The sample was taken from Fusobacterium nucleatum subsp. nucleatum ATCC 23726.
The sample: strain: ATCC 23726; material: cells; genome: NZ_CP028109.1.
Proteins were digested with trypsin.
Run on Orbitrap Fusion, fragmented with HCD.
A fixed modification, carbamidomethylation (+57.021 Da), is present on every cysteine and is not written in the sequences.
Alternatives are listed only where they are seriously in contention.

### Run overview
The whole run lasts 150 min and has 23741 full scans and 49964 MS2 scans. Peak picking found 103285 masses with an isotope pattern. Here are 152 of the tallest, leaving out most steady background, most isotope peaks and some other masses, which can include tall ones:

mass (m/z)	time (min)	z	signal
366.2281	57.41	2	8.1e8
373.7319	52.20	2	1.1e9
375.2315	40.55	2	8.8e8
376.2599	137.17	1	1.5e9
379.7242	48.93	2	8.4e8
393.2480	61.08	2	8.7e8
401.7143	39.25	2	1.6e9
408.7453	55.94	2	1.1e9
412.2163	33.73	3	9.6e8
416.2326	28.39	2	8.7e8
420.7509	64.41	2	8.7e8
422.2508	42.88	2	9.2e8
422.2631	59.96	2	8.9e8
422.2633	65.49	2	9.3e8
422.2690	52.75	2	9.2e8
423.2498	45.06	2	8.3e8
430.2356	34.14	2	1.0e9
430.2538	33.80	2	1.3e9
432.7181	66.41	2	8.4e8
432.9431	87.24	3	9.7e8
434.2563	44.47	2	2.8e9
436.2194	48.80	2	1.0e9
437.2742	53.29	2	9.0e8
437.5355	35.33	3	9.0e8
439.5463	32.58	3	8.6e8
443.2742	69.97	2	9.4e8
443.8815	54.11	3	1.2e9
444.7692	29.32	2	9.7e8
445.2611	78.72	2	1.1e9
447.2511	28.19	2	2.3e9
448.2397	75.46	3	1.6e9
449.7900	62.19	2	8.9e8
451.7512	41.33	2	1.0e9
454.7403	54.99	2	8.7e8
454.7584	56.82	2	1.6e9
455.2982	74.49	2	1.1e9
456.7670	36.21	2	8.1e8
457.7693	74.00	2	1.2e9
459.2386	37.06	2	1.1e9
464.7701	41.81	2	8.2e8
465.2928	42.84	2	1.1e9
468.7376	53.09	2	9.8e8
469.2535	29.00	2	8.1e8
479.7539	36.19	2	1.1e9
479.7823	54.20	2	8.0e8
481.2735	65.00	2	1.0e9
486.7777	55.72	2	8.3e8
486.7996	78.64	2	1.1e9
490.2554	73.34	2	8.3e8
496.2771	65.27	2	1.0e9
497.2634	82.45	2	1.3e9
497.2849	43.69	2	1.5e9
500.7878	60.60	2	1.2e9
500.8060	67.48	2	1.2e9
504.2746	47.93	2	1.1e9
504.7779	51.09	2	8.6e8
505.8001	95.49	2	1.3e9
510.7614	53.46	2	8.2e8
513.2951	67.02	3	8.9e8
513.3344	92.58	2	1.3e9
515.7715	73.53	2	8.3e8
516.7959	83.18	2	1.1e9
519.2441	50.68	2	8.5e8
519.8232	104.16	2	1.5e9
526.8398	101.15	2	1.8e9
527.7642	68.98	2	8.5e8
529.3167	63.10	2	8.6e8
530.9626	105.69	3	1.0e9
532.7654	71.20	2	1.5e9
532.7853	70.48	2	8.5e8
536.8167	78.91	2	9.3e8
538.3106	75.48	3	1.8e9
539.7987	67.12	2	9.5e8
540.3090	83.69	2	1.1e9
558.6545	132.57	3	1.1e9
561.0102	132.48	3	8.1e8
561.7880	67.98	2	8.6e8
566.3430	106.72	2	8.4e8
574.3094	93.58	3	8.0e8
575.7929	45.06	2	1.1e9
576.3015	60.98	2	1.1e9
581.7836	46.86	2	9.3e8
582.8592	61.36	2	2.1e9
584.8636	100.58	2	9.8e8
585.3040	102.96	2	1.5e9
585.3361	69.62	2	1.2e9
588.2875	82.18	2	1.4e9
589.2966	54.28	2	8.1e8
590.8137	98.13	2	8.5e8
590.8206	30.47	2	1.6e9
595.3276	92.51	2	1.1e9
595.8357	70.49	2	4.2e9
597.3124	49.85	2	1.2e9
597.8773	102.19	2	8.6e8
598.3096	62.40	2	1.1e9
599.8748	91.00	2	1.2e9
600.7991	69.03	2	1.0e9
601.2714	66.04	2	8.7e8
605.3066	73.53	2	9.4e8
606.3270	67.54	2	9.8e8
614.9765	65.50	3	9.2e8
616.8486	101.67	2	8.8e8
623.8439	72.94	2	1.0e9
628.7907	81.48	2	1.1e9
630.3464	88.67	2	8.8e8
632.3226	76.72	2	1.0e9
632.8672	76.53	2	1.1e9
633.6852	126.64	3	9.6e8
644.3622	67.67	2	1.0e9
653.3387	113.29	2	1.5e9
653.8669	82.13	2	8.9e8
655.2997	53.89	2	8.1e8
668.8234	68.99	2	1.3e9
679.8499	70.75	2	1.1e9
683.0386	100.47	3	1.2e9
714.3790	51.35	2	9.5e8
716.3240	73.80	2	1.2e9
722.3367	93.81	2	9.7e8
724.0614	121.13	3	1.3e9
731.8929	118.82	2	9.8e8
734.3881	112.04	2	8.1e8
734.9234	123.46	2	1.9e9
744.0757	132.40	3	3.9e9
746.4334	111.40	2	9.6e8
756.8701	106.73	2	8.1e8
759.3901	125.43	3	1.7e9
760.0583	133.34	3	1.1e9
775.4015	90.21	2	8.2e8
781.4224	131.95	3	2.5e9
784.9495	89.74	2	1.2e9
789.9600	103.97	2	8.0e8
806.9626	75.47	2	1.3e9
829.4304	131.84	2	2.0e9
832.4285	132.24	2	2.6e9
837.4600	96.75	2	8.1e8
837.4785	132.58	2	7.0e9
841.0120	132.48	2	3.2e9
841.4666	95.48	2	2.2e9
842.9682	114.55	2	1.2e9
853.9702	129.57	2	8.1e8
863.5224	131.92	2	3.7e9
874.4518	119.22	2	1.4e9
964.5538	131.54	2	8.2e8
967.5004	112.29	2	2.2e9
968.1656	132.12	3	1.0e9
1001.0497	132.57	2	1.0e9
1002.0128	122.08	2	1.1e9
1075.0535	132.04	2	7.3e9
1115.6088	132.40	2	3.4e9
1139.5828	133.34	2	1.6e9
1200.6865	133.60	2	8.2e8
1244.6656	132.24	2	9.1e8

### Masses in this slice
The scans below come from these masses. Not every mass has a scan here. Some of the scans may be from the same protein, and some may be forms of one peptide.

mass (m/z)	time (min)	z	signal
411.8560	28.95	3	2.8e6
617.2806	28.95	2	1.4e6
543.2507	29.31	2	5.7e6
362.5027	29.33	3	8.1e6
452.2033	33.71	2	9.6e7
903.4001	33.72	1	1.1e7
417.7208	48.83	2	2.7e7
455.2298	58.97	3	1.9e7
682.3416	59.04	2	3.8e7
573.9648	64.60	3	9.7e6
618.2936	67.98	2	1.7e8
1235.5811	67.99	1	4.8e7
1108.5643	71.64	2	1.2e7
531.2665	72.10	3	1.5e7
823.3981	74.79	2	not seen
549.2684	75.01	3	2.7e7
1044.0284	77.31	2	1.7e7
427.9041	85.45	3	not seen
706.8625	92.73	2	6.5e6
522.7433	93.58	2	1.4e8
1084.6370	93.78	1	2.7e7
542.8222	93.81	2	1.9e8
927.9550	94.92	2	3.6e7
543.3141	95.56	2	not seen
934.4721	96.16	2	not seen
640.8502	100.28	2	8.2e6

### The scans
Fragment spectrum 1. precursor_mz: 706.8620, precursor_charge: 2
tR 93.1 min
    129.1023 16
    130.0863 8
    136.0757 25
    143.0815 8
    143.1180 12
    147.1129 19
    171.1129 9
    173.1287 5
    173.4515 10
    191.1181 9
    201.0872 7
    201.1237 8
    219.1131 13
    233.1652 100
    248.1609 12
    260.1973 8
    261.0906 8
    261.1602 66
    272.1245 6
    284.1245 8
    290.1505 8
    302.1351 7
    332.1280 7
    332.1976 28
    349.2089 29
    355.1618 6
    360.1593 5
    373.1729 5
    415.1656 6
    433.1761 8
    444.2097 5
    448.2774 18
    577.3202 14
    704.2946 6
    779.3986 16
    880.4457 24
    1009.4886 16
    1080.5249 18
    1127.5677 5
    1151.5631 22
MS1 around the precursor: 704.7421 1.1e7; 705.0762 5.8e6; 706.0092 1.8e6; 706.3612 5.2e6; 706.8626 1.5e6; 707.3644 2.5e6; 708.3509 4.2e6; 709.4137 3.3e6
Labelled peaks: none made
Candidates: unknown
Seems to contain ions of: LFAAETAMEVTTK, 2+, precursor 706.36. Ions: 147.11 is y1 | 248.16 is y2 | 261.16 is b2 | 332.20 is b3 | 349.21 is y3 | 448.28 is y4 | 577.32 is y5 | 779.40 is y7 | 880.45 is y8 | 1009.49 is y9 | 1080.52 is y10 | 1151.56 is y11

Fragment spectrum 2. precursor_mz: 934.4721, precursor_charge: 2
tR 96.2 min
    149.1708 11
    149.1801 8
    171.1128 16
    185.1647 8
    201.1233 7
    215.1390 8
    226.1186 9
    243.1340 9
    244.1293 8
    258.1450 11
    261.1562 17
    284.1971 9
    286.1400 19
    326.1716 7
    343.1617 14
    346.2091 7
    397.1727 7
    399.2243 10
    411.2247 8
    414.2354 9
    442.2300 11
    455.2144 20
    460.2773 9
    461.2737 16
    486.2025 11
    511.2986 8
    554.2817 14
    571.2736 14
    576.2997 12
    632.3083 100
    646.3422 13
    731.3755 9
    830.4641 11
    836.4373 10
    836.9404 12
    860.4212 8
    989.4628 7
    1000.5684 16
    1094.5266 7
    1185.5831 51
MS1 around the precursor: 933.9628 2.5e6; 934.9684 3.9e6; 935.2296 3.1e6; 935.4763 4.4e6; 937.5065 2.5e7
Labelled peaks: none made
Candidates: no peptide assigned

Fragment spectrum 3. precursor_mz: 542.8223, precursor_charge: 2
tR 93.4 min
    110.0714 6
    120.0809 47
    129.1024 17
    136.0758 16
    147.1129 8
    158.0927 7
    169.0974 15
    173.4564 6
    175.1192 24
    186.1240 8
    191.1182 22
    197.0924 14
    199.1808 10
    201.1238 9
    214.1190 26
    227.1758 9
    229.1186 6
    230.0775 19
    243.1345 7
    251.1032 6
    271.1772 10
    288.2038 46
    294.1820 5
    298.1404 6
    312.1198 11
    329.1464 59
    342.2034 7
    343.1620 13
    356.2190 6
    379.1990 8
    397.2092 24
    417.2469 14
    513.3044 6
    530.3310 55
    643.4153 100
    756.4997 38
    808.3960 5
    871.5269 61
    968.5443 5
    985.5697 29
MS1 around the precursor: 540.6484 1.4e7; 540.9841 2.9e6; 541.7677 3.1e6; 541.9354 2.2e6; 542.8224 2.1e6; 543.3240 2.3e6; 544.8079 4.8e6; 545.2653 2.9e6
Labelled peaks: 158.09 is y1-NH3 | 175.12 is y1 | 186.12 is a2 | 197.09 is b2-NH3 | 199.18 is int(II-CO) | 201.12 is int(DI-CO) | 214.12 is b2 | 227.18 is int(II) | 229.12 is int(DI) | 230.08 is int(ND) | 243.13 is int(LE) | 271.18 is y2-NH3 | 288.20 is y2 | 312.12 is b3-NH3 | 329.15 is b3 | 342.20 is int(DII) | 343.16 is int(NDI) | 356.22 is int(ILE) | 417.25 is y3 | 513.30 is y4-NH3 | 530.33 is y4 | 643.42 is y5 | 756.50 is y6 | 871.53 is y7 | 968.54 is y8-NH3 | 985.57 is y8
Candidates:
1. VNDIILELR [99%]
From: Nucleotide sugar dehydrogenase (wbtE, D5RFH2)

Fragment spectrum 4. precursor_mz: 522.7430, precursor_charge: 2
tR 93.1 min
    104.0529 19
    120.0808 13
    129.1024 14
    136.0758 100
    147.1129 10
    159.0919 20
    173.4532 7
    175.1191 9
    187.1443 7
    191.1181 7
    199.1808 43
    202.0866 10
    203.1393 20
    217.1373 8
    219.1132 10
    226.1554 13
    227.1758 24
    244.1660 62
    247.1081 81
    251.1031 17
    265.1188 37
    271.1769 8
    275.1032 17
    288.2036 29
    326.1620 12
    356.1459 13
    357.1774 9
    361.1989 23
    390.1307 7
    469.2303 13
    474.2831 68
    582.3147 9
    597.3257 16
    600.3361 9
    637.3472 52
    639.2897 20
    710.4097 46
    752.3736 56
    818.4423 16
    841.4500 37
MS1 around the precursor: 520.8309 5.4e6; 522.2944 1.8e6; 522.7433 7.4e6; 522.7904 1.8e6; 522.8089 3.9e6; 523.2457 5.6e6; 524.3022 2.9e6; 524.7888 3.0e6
Labelled peaks: 136.08 is imm. Y | 159.09 is imm. W | 265.12 is a2 | 271.18 is y2-NH3 | 275.10 is b2-H2O | 288.20 is y2 | 390.13 is b3-H2O | 474.28 is y3 | 637.35 is y4 | 752.37 is y5
Candidates:
1. EYDYWRL [98%]
From: Nucleotide sugar dehydrogenase (wbtE, D5RFH2)

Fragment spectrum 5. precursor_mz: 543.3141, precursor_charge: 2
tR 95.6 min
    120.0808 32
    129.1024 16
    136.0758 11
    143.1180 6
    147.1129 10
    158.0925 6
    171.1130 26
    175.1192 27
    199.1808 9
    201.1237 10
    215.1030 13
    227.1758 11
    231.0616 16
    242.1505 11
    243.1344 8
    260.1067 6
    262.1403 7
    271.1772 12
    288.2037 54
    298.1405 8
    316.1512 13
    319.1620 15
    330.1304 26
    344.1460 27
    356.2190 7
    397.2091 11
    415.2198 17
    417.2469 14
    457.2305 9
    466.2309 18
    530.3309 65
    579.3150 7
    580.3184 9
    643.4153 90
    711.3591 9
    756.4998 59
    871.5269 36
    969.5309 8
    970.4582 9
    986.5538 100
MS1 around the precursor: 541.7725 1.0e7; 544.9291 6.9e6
Against scan 3, this peptide measures about 0.98 Da heavier. The peaks in common include scan 3's y1, y2, y3, y4, y5, y6 and y7. Moved by the same mass: that scan's b2 to 215.10, b3 to 330.13, y8 to 986.55.
Labelled peaks: 158.09 is y1-NH3 | 175.12 is y1 | 199.18 is int(II-CO) | 215.10 is b2 | 227.18 is int(II) | 231.06 is int(N[Deamidated]D) | 243.13 is int(LE) | 271.18 is y2-NH3 | 288.20 is y2 | 330.13 is b3 | 344.15 is int(N[Deamidated]DI) | 356.22 is int(ILE) | 417.25 is y3 | 457.23 is int(N[Deamidated]DII) | 530.33 is y4 | 643.42 is y5 | 756.50 is y6 | 871.53 is y7 | 969.53 is y8-NH3 | 986.55 is y8
Candidates:
1. VN[Deamidated]DIILELR [99%]
From: Nucleotide sugar dehydrogenase (wbtE, D5RFH2)

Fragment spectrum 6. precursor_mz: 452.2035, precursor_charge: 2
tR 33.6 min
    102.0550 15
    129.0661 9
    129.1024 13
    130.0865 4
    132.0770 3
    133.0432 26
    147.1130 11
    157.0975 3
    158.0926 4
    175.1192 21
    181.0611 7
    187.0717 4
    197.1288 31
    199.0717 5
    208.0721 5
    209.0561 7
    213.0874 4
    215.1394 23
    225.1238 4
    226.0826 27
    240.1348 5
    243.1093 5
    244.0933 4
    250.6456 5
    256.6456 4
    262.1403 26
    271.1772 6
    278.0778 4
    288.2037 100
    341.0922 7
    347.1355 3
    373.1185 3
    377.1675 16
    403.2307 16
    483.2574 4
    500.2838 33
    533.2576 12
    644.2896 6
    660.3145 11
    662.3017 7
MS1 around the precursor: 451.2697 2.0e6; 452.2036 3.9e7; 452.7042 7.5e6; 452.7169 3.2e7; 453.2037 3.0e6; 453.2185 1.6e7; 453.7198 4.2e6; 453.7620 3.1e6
Labelled peaks: 102.06 is a1 | 133.04 is imm. C(cam) | 158.09 is y1-NH3 | 175.12 is y1 | 213.09 is int(PD) | 226.08 is b2-H2O | 244.09 is b2 | 250.65 is y4^2+ | 271.18 is y2-NH3 | 288.20 is y2 | 373.12 is int(CPD) | 403.23 is y3 | 483.26 is y4-NH3 | 500.28 is y4 | 660.31 is y5
Candidates:
1. ENCPDLR [99%]
From: Nucleotide sugar dehydrogenase (wbtE, D5RFH2)

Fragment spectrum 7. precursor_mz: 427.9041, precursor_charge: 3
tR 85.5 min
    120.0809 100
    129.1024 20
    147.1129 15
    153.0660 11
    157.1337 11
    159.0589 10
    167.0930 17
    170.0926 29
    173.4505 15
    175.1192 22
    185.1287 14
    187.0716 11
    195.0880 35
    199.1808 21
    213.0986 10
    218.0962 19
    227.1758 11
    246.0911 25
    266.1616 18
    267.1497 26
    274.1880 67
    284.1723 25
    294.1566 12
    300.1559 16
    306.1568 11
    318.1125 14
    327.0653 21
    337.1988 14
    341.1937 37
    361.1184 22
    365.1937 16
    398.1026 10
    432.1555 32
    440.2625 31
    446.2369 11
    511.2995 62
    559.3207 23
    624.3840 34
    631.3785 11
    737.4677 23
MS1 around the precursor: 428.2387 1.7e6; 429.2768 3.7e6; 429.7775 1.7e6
Labelled peaks: 129.10 is y1-H2O | 147.11 is y1 | 218.10 is a2 | 246.09 is b2 | 266.16 is y2-H2O | 284.17 is y2 | 294.16 is int(VGH) | 300.16 is int(DAI) | 318.11 is int(MDA) | 341.19 is y3 | 361.12 is b3 | 365.19 is int(AVGH) | 432.16 is b4 | 440.26 is y4 | 511.30 is y5 | 624.38 is y6 | 737.47 is y7
Candidates:
1. NMDAIIIAVGHK [99%]
From: Nucleotide sugar dehydrogenase (wbtE, D5RFH2)

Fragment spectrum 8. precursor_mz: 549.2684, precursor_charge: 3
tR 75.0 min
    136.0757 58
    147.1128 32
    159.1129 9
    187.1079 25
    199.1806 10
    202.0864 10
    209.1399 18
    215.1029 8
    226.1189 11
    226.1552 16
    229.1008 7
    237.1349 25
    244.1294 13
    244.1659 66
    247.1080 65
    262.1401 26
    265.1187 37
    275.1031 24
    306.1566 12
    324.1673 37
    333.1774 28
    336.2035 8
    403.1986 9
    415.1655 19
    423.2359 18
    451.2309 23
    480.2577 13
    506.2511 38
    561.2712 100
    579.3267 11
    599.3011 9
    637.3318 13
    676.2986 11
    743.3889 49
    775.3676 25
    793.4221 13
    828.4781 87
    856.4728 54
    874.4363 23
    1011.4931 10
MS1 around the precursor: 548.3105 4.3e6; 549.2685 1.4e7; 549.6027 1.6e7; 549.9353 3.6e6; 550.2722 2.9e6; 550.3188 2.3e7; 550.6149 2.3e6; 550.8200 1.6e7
Labelled peaks: 136.08 is imm. Y | 147.11 is y1 | 159.11 is int(VS-CO) | 187.11 is int(VS) | 209.14 is int(VH-CO) | 215.10 is int(VD) | 229.10 is int(PM) | 237.13 is int(VH) | 244.13 is y2-H2O | 262.14 is y2 | 265.12 is a2 | 275.10 is b2-H2O | 306.16 is int(SVH-H2O) | 324.17 is int(SVH) | 333.18 is y3 | 336.20 is int(VHV) | 415.17 is int(DPMA) | 423.24 is int(VSVH) | 451.23 is int(HVVD) | 506.25 is y9^2+ | 561.27 is y5 | 599.30 is y11^2+ | 676.30 is y6 | 775.37 is y7 | 874.44 is y8 | 1011.49 is y9
Candidates:
1. EYGVSVHVVDPMADK [99%]
From: Nucleotide sugar dehydrogenase (wbtE, D5RFH2)

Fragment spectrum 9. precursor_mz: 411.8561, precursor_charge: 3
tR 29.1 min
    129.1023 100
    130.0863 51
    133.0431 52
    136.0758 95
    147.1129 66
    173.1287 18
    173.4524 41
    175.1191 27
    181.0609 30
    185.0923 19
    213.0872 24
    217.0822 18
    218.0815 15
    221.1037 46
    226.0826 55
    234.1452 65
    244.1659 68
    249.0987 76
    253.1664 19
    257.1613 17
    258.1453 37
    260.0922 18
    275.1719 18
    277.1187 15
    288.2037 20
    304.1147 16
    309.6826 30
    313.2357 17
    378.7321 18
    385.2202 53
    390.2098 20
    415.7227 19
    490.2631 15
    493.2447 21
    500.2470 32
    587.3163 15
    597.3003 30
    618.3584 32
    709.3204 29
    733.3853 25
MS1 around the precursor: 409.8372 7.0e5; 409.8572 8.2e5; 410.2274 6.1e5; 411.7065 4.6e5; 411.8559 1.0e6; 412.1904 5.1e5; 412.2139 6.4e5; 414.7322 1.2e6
Relative to scan 6, the neutral mass is about 330.15 Da heavier. Moved by the same mass, divided by the ion's charge: scan 6's y2 to 618.36 (y5 here), y3 to 733.39 (y6 here), y4^2+ to 415.72 (y7^2+ here).
Labelled peaks: 129.10 is y1-H2O | 130.09 is y1-NH3 | 133.04 is imm. C(cam) | 147.11 is y1 | 226.08 is b2-H2O | 234.15 is y2 | 309.68 is y5^2+ | 385.22 is int(DLR) | 415.72 is y7^2+ | 500.25 is int(DLRN[Deamidated]) | 597.30 is int(PDLRN[Deamidated]) | 618.36 is y5 | 733.39 is y6
Candidates:
1. ENCPDLRN[Deamidated]SK [98%]
From: Nucleotide sugar dehydrogenase (wbtE, D5RFH2)

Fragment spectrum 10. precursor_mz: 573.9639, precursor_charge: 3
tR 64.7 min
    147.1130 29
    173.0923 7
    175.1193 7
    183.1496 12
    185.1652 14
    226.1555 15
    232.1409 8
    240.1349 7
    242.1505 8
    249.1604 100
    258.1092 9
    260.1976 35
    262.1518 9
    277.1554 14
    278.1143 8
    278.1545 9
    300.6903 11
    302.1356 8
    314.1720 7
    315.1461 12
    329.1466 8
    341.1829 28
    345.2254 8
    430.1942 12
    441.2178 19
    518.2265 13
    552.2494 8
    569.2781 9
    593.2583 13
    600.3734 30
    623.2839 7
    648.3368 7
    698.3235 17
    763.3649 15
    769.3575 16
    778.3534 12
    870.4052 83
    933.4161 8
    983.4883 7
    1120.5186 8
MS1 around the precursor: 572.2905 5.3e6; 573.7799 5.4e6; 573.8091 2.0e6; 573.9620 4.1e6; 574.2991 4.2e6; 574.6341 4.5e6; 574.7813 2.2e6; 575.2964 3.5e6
Labelled peaks: 147.11 is y1 | 240.13 is b2-H2O | 260.20 is y2 | 300.69 is y5^2+ | 341.18 is int(DPK) | 518.23 is b4-NH3 | 552.25 is b9-NH3^2+ | 600.37 is y5 | 648.34 is b5 | 763.36 is b6 | 1120.52 is b9
Candidates:
1. KEYNIDLEDPKDIK [90%]
From: Nucleotide sugar dehydrogenase (wbtE, D5RFH2)
Another precursor seems to contribute: YITAEQYMK, 2+, precursor 573.78. Ions: 277.16 is b2 | 278.15 is y2 | 441.22 is y3 | 569.28 is y4 | 698.32 is y5 | 769.36 is y6 | 870.41 is y7 | 983.49 is y8

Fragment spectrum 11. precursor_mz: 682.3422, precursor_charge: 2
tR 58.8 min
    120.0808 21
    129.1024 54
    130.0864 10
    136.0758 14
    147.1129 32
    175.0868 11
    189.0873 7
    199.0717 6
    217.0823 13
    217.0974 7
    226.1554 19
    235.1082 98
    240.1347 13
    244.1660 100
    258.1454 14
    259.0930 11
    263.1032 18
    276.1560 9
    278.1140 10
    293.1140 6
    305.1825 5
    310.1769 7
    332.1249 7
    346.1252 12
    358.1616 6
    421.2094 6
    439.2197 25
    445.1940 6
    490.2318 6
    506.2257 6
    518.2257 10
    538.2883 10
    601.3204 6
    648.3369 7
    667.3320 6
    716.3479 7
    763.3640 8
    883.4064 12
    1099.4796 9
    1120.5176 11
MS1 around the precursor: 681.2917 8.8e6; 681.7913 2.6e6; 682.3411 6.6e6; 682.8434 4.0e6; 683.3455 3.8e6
Compared with scan 10, this peptide measures about 356.20 Da lighter. The peaks in common include that scan's b5, b6, b9 and y1. Moved by the same mass: that scan's y5 to 244.17 (y2 here).
Labelled peaks: 129.10 is y1-H2O | 130.09 is y1-NH3 | 136.08 is imm. Y | 147.11 is y1 | 226.16 is y2-H2O | 240.13 is b2-H2O | 244.17 is y2 | 258.15 is b2 | 358.16 is int(DLE) | 421.21 is b3 | 506.23 is int(YNID) | 518.23 is b4-NH3 | 601.32 is y5 | 648.34 is b5 | 716.35 is y6 | 763.36 is b6 | 1120.52 is b9
Candidates:
1. KEYNIDLEDPK [99%]
From: Nucleotide sugar dehydrogenase (wbtE, D5RFH2)
Another precursor seems to contribute: DFSESEEVYEK, 2+, precursor 681.29. Ions: 263.10 is b2 | 276.16 is y2 | 439.22 is y3 | 538.29 is y4 | 667.33 is y5 | 883.41 is y7 | 1099.48 is y9

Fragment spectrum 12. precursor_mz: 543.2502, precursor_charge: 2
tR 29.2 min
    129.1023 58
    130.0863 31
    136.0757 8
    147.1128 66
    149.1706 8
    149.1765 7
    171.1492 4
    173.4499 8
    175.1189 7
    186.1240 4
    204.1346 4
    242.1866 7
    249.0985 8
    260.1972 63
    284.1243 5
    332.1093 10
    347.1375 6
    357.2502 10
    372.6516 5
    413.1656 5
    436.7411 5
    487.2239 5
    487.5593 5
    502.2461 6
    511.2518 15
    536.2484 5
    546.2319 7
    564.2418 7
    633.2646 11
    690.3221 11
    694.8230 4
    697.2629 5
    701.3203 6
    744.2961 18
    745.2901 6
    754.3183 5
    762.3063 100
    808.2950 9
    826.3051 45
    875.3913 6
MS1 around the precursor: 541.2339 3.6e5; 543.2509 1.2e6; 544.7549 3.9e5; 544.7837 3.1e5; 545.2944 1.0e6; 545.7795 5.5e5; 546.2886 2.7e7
Labelled peaks: 129.10 is y1-H2O | 130.09 is y1-NH3 | 136.08 is imm. Y | 147.11 is y1 | 242.19 is y2-H2O | 260.20 is y2 | 347.14 is b5-H2O^2+ | 511.25 is precursor-CH4SO^2+ | 536.25 is a4 | 546.23 is b4-H2O | 564.24 is b4 | 762.31 is b6-CH4SO | 808.30 is b6-H2O | 826.31 is b6 | 875.39 is b7-CH4SO
Candidates:
1. EYRDM[Oxidation]DIK [90%]
From: Nucleotide sugar dehydrogenase (wbtE, D5RFH2)

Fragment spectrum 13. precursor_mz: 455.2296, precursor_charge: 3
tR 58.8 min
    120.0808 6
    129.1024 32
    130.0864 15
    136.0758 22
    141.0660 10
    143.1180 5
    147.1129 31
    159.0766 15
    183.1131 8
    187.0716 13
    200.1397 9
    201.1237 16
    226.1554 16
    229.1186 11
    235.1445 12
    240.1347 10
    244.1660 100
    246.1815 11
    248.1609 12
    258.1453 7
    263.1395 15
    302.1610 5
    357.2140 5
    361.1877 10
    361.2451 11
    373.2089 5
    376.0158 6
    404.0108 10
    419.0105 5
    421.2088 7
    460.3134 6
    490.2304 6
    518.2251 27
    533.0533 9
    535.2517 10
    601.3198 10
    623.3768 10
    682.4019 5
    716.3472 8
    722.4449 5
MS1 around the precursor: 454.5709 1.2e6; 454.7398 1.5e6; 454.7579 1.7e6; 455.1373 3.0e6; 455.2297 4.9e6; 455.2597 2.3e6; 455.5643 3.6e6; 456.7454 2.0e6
Same neutral mass as scan 11, at another charge and at about the same time. The peaks in common include that scan's b2, b3, y1, y2, y5 and y6.
Labelled peaks: 129.10 is y1-H2O | 130.09 is y1-NH3 | 136.08 is imm. Y | 147.11 is y1 | 201.12 is int(ID-CO) | 226.16 is y2-H2O | 229.12 is int(ID) | 240.13 is b2-H2O | 244.17 is y2 | 258.15 is b2 | 421.21 is b3 | 518.23 is b4-NH3 | 535.25 is b4 | 601.32 is y5 | 716.35 is y6
Candidates:
1. KEYNIDLEDPK [99%]
From: Nucleotide sugar dehydrogenase (wbtE, D5RFH2)

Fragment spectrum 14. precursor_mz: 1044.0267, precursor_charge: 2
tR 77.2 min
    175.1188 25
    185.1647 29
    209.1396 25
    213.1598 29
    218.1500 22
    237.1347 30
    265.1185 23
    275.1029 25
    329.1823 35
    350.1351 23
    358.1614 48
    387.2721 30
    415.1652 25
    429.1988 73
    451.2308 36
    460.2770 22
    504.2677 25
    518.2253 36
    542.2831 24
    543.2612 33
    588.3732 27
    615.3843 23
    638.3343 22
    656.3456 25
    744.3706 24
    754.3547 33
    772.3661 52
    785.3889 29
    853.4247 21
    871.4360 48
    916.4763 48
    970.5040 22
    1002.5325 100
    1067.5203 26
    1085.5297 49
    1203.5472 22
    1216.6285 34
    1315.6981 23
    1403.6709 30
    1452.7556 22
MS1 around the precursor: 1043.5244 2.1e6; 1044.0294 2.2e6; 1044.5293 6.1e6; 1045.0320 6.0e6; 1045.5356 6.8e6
Relative to scan 8, the neutral mass is about 441.26 Da heavier. Moved by the same mass: scan 8's y1 to 588.37 (y5 here), y5 to 1002.53 (y9 here), y7 to 1216.63 (y11 here), y8 to 1315.70 (y12 here), y9 to 1452.76 (y13 here).
Labelled peaks: 209.14 is int(VH-CO) | 218.15 is y2 | 237.13 is int(VH) | 265.12 is a2 | 275.10 is b2-H2O | 329.18 is y3-H2O | 350.14 is b3 | 415.17 is int(DPMA) | 451.23 is int(HVVD) | 460.28 is y4 | 518.23 is b5-H2O | 543.26 is int(PMADK) | 588.37 is y5 | 656.35 is int(PMADKI) | 744.37 is a7 | 754.35 is b7-H2O | 772.37 is b7 | 853.42 is b8-H2O | 871.44 is b8 | 970.50 is b9 | 1002.53 is y9 | 1067.52 is b10-H2O | 1085.53 is b10 | 1216.63 is y11 | 1315.70 is y12 | 1452.76 is y13
Candidates:
1. EYGVSVHVVDPMADKIEAK [99%]
From: Nucleotide sugar dehydrogenase (wbtE, D5RFH2)
Another precursor seems to contribute: KISVQEGDVTDGEDLDLVR, 2+, precursor 1044.53. Ions: 175.12 is y1 | 387.27 is y3 | 615.38 is y5 | 916.48 is y8 | 1403.67 is y13

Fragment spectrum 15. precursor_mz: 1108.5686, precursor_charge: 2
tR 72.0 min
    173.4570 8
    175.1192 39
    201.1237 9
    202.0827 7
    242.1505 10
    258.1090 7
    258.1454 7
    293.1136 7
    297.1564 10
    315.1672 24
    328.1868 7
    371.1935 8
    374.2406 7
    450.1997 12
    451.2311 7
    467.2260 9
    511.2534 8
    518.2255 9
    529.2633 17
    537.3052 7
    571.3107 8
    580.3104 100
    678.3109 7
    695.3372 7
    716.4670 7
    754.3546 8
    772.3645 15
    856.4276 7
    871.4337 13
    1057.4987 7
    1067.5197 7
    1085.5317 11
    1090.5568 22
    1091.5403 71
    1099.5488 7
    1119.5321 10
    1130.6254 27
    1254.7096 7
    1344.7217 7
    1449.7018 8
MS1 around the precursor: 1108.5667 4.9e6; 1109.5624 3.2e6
Labelled peaks: 293.11 is b2 | 315.17 is int(ADK) | 451.23 is int(HVVD) | 518.23 is b5-H2O | 716.47 is y6 | 754.35 is b7-H2O | 772.36 is b7 | 871.43 is b8 | 1067.52 is b10-H2O | 1085.53 is b10 | 1130.63 is y10 | 1344.72 is y12
Candidates:
1. EYGVSVHVVDPMADKIEAKK with an M+1 precursor [90%]
From: Nucleotide sugar dehydrogenase (wbtE, D5RFH2)

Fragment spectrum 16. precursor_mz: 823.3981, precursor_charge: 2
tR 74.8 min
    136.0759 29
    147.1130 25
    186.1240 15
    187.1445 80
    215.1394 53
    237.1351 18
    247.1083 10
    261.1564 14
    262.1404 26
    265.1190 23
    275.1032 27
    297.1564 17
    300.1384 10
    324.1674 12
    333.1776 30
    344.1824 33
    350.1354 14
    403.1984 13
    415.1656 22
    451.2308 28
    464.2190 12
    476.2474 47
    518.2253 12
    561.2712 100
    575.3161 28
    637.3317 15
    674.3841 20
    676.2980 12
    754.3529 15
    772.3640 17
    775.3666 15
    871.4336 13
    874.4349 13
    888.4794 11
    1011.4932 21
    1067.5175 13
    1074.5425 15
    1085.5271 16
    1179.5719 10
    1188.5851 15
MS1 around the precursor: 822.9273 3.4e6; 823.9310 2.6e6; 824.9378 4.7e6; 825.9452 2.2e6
The same neutral mass as scan 8, in a different charge state and at about the same time. Recurring here: scan 8's y1, y2, y3, y5, y6, y7, y8 and y9.
Labelled peaks: 136.08 is imm. Y | 147.11 is y1 | 237.14 is int(VH) | 262.14 is y2 | 265.12 is a2 | 275.10 is b2-H2O | 300.14 is int(PMA) | 324.17 is int(SVH) | 333.18 is y3 | 350.14 is b3 | 415.17 is int(DPMA) | 451.23 is int(HVVD) | 464.22 is y4 | 518.23 is b5-H2O | 561.27 is y5 | 676.30 is y6 | 754.35 is b7-H2O | 772.36 is b7 | 775.37 is y7 | 871.43 is b8 | 874.43 is y8 | 1011.49 is y9 | 1067.52 is b10-H2O | 1085.53 is b10
Candidates:
1. EYGVSVHVVDPMADK [99%]
From: Nucleotide sugar dehydrogenase (wbtE, D5RFH2)
Another precursor seems to contribute: TIEINGEDVVVSQGGK, 2+, precursor 822.93. Ions: 215.14 is b2 | 261.16 is y3 | 344.18 is b3 | 476.25 is y5 | 575.32 is y6 | 674.38 is y7 | 888.48 is y9 | 1074.54 is y11 | 1188.59 is y12

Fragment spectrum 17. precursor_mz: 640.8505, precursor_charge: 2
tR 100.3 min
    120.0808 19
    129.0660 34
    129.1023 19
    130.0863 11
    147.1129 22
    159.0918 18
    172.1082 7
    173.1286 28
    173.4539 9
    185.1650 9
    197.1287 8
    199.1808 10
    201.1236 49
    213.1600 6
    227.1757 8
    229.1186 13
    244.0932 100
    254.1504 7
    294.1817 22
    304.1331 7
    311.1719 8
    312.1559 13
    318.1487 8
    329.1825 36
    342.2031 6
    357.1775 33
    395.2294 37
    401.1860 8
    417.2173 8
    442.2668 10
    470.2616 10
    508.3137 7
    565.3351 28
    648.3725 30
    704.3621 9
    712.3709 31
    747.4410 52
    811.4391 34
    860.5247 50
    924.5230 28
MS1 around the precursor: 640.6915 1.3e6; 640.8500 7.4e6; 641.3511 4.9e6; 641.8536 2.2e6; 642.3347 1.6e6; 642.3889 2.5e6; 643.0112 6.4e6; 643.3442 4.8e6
Labelled peaks: 120.08 is imm. F | 129.07 is b2 | 129.10 is y1-H2O | 130.09 is y1-NH3 | 147.11 is y1 | 185.17 is int(LV-CO) | 199.18 is int(IL-CO) | 201.12 is int(DI-CO) | 213.16 is int(LV) | 227.18 is int(IL) | 229.12 is int(DI) | 244.09 is b3 | 294.18 is y2 | 304.13 is int(VM[Oxidation]G) | 318.15 is int(M[Oxidation]GL) | 329.18 is a4 | 342.20 is int(DIL) | 357.18 is b4 | 395.23 is y3 | 417.22 is int(LVM[Oxidation]G) | 442.27 is a5 | 470.26 is b5 | 508.31 is y4 | 565.34 is y5 | 648.37 is y6-CH4SO | 712.37 is y6 | 747.44 is y7-CH4SO | 811.44 is y7 | 860.52 is y8-CH4SO | 924.52 is y8
Candidates:
1. GADILVM[Oxidation]GLTFK [99%]
From: Nucleotide sugar dehydrogenase (wbtE, D5RFH2)

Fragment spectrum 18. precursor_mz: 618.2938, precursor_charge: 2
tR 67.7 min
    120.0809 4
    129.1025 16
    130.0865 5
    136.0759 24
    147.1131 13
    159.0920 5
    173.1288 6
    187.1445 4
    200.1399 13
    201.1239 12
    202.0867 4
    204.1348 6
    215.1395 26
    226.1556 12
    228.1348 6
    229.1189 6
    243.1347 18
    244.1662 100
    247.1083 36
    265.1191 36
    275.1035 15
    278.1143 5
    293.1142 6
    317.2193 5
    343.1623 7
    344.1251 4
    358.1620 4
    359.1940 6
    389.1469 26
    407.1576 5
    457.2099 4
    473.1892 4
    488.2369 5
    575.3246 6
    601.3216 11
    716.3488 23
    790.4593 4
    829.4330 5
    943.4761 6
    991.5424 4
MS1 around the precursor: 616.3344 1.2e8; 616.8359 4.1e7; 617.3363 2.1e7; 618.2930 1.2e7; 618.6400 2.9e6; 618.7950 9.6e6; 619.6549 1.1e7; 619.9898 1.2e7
Against scan 13, the neutral mass is about 128.09 Da lighter. Recurring here: scan 13's y1, y2, y5 and y6. Shifted by that mass: scan 13's b3 to 293.11 (b2 here), b4 to 407.16 (b3 here).
Labelled peaks: 129.10 is y1-H2O | 130.09 is y1-NH3 | 136.08 is imm. Y | 147.11 is y1 | 200.14 is int(NI-CO) | 201.12 is int(ID-CO) | 215.14 is int(LE-CO) | 226.16 is y2-H2O | 228.13 is int(NI) | 229.12 is int(ID) | 243.13 is int(LE) | 244.17 is y2 | 265.12 is a2 | 275.10 is b2-H2O | 278.11 is int(YN) | 293.11 is b2 | 343.16 is int(NID) | 358.16 is int(DLE) | 359.19 is y3 | 389.15 is b3-H2O | 407.16 is b3 | 473.19 is int(DLED) | 488.24 is y4 | 601.32 is y5 | 716.35 is y6 | 829.43 is y7 | 943.48 is y8
Candidates:
1. EYNIDLEDPK [99%]
From: Nucleotide sugar dehydrogenase (wbtE, D5RFH2)

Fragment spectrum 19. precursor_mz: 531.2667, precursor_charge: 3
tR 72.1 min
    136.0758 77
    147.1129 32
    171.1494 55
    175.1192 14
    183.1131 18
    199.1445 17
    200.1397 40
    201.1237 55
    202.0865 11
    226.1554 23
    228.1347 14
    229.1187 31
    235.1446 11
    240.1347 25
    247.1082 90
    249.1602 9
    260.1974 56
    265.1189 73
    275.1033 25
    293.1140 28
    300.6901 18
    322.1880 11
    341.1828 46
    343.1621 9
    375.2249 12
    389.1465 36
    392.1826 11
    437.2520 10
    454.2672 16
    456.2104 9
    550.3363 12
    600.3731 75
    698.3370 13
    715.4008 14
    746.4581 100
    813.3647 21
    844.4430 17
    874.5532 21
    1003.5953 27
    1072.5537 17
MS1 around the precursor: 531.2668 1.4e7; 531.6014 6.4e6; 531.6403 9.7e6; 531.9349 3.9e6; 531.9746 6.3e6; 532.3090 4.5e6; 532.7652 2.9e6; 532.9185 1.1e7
Relative to scan 10, the neutral mass is about 128.09 Da lighter. Recurring here: scan 10's y1, y2, y5 and y5^2+.
Labelled peaks: 136.08 is imm. Y | 147.11 is y1 | 260.20 is y2 | 265.12 is a2 | 275.10 is b2-H2O | 293.11 is b2 | 300.69 is y5^2+ | 341.18 is int(DPK) | 343.16 is int(NID) | 375.22 is y3 | 389.15 is b3-H2O | 454.27 is int(PKDI) | 456.21 is int(DPKD) | 600.37 is y5 | 715.40 is y6 | 844.44 is y7 | 1072.55 is y9
Candidates:
1. EYNIDLEDPKDIK [99%]
From: Nucleotide sugar dehydrogenase (wbtE, D5RFH2)

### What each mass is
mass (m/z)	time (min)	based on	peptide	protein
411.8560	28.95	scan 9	ENCPDLRN[Deamidated]SK	wbtE
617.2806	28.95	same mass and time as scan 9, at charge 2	ENCPDLRN[Deamidated]SK	wbtE
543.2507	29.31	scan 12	EYRDM[Oxidation]DIK	wbtE
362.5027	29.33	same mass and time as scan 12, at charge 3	EYRDM[Oxidation]DIK	wbtE
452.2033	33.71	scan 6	ENCPDLR	wbtE
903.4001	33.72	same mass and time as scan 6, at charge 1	ENCPDLR	wbtE
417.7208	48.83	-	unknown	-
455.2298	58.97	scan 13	KEYNIDLEDPK	wbtE
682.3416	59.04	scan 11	KEYNIDLEDPK	wbtE
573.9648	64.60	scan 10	KEYNIDLEDPKDIK	wbtE
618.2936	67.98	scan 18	EYNIDLEDPK	wbtE
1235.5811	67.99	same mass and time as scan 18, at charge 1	EYNIDLEDPK	wbtE
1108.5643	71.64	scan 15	EYGVSVHVVDPMADKIEAKK with an M+1 precursor	wbtE
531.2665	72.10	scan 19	EYNIDLEDPKDIK	wbtE
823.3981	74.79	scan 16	EYGVSVHVVDPMADK	wbtE
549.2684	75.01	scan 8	EYGVSVHVVDPMADK	wbtE
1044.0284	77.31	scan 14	EYGVSVHVVDPMADKIEAK	wbtE
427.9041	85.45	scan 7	NMDAIIIAVGHK	wbtE
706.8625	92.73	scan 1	unknown	-
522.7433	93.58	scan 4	EYDYWRL	wbtE
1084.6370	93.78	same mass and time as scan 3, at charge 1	VNDIILELR	wbtE
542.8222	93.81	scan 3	VNDIILELR	wbtE
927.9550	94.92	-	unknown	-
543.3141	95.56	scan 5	VN[Deamidated]DIILELR	wbtE
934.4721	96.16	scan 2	unknown	-
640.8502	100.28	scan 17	GADILVM[Oxidation]GLTFK	wbtE

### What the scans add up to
- Scans 3, 4, 5, 6, 7, 8, 9, 10, 11, 12, 13, 14, 15, 16, 17, 18 and 19: 14 peptides of Nucleotide sugar dehydrogenase (wbtE, D5RFH2). These scans cover residues 313-396 and 426-432 of its 432 residues.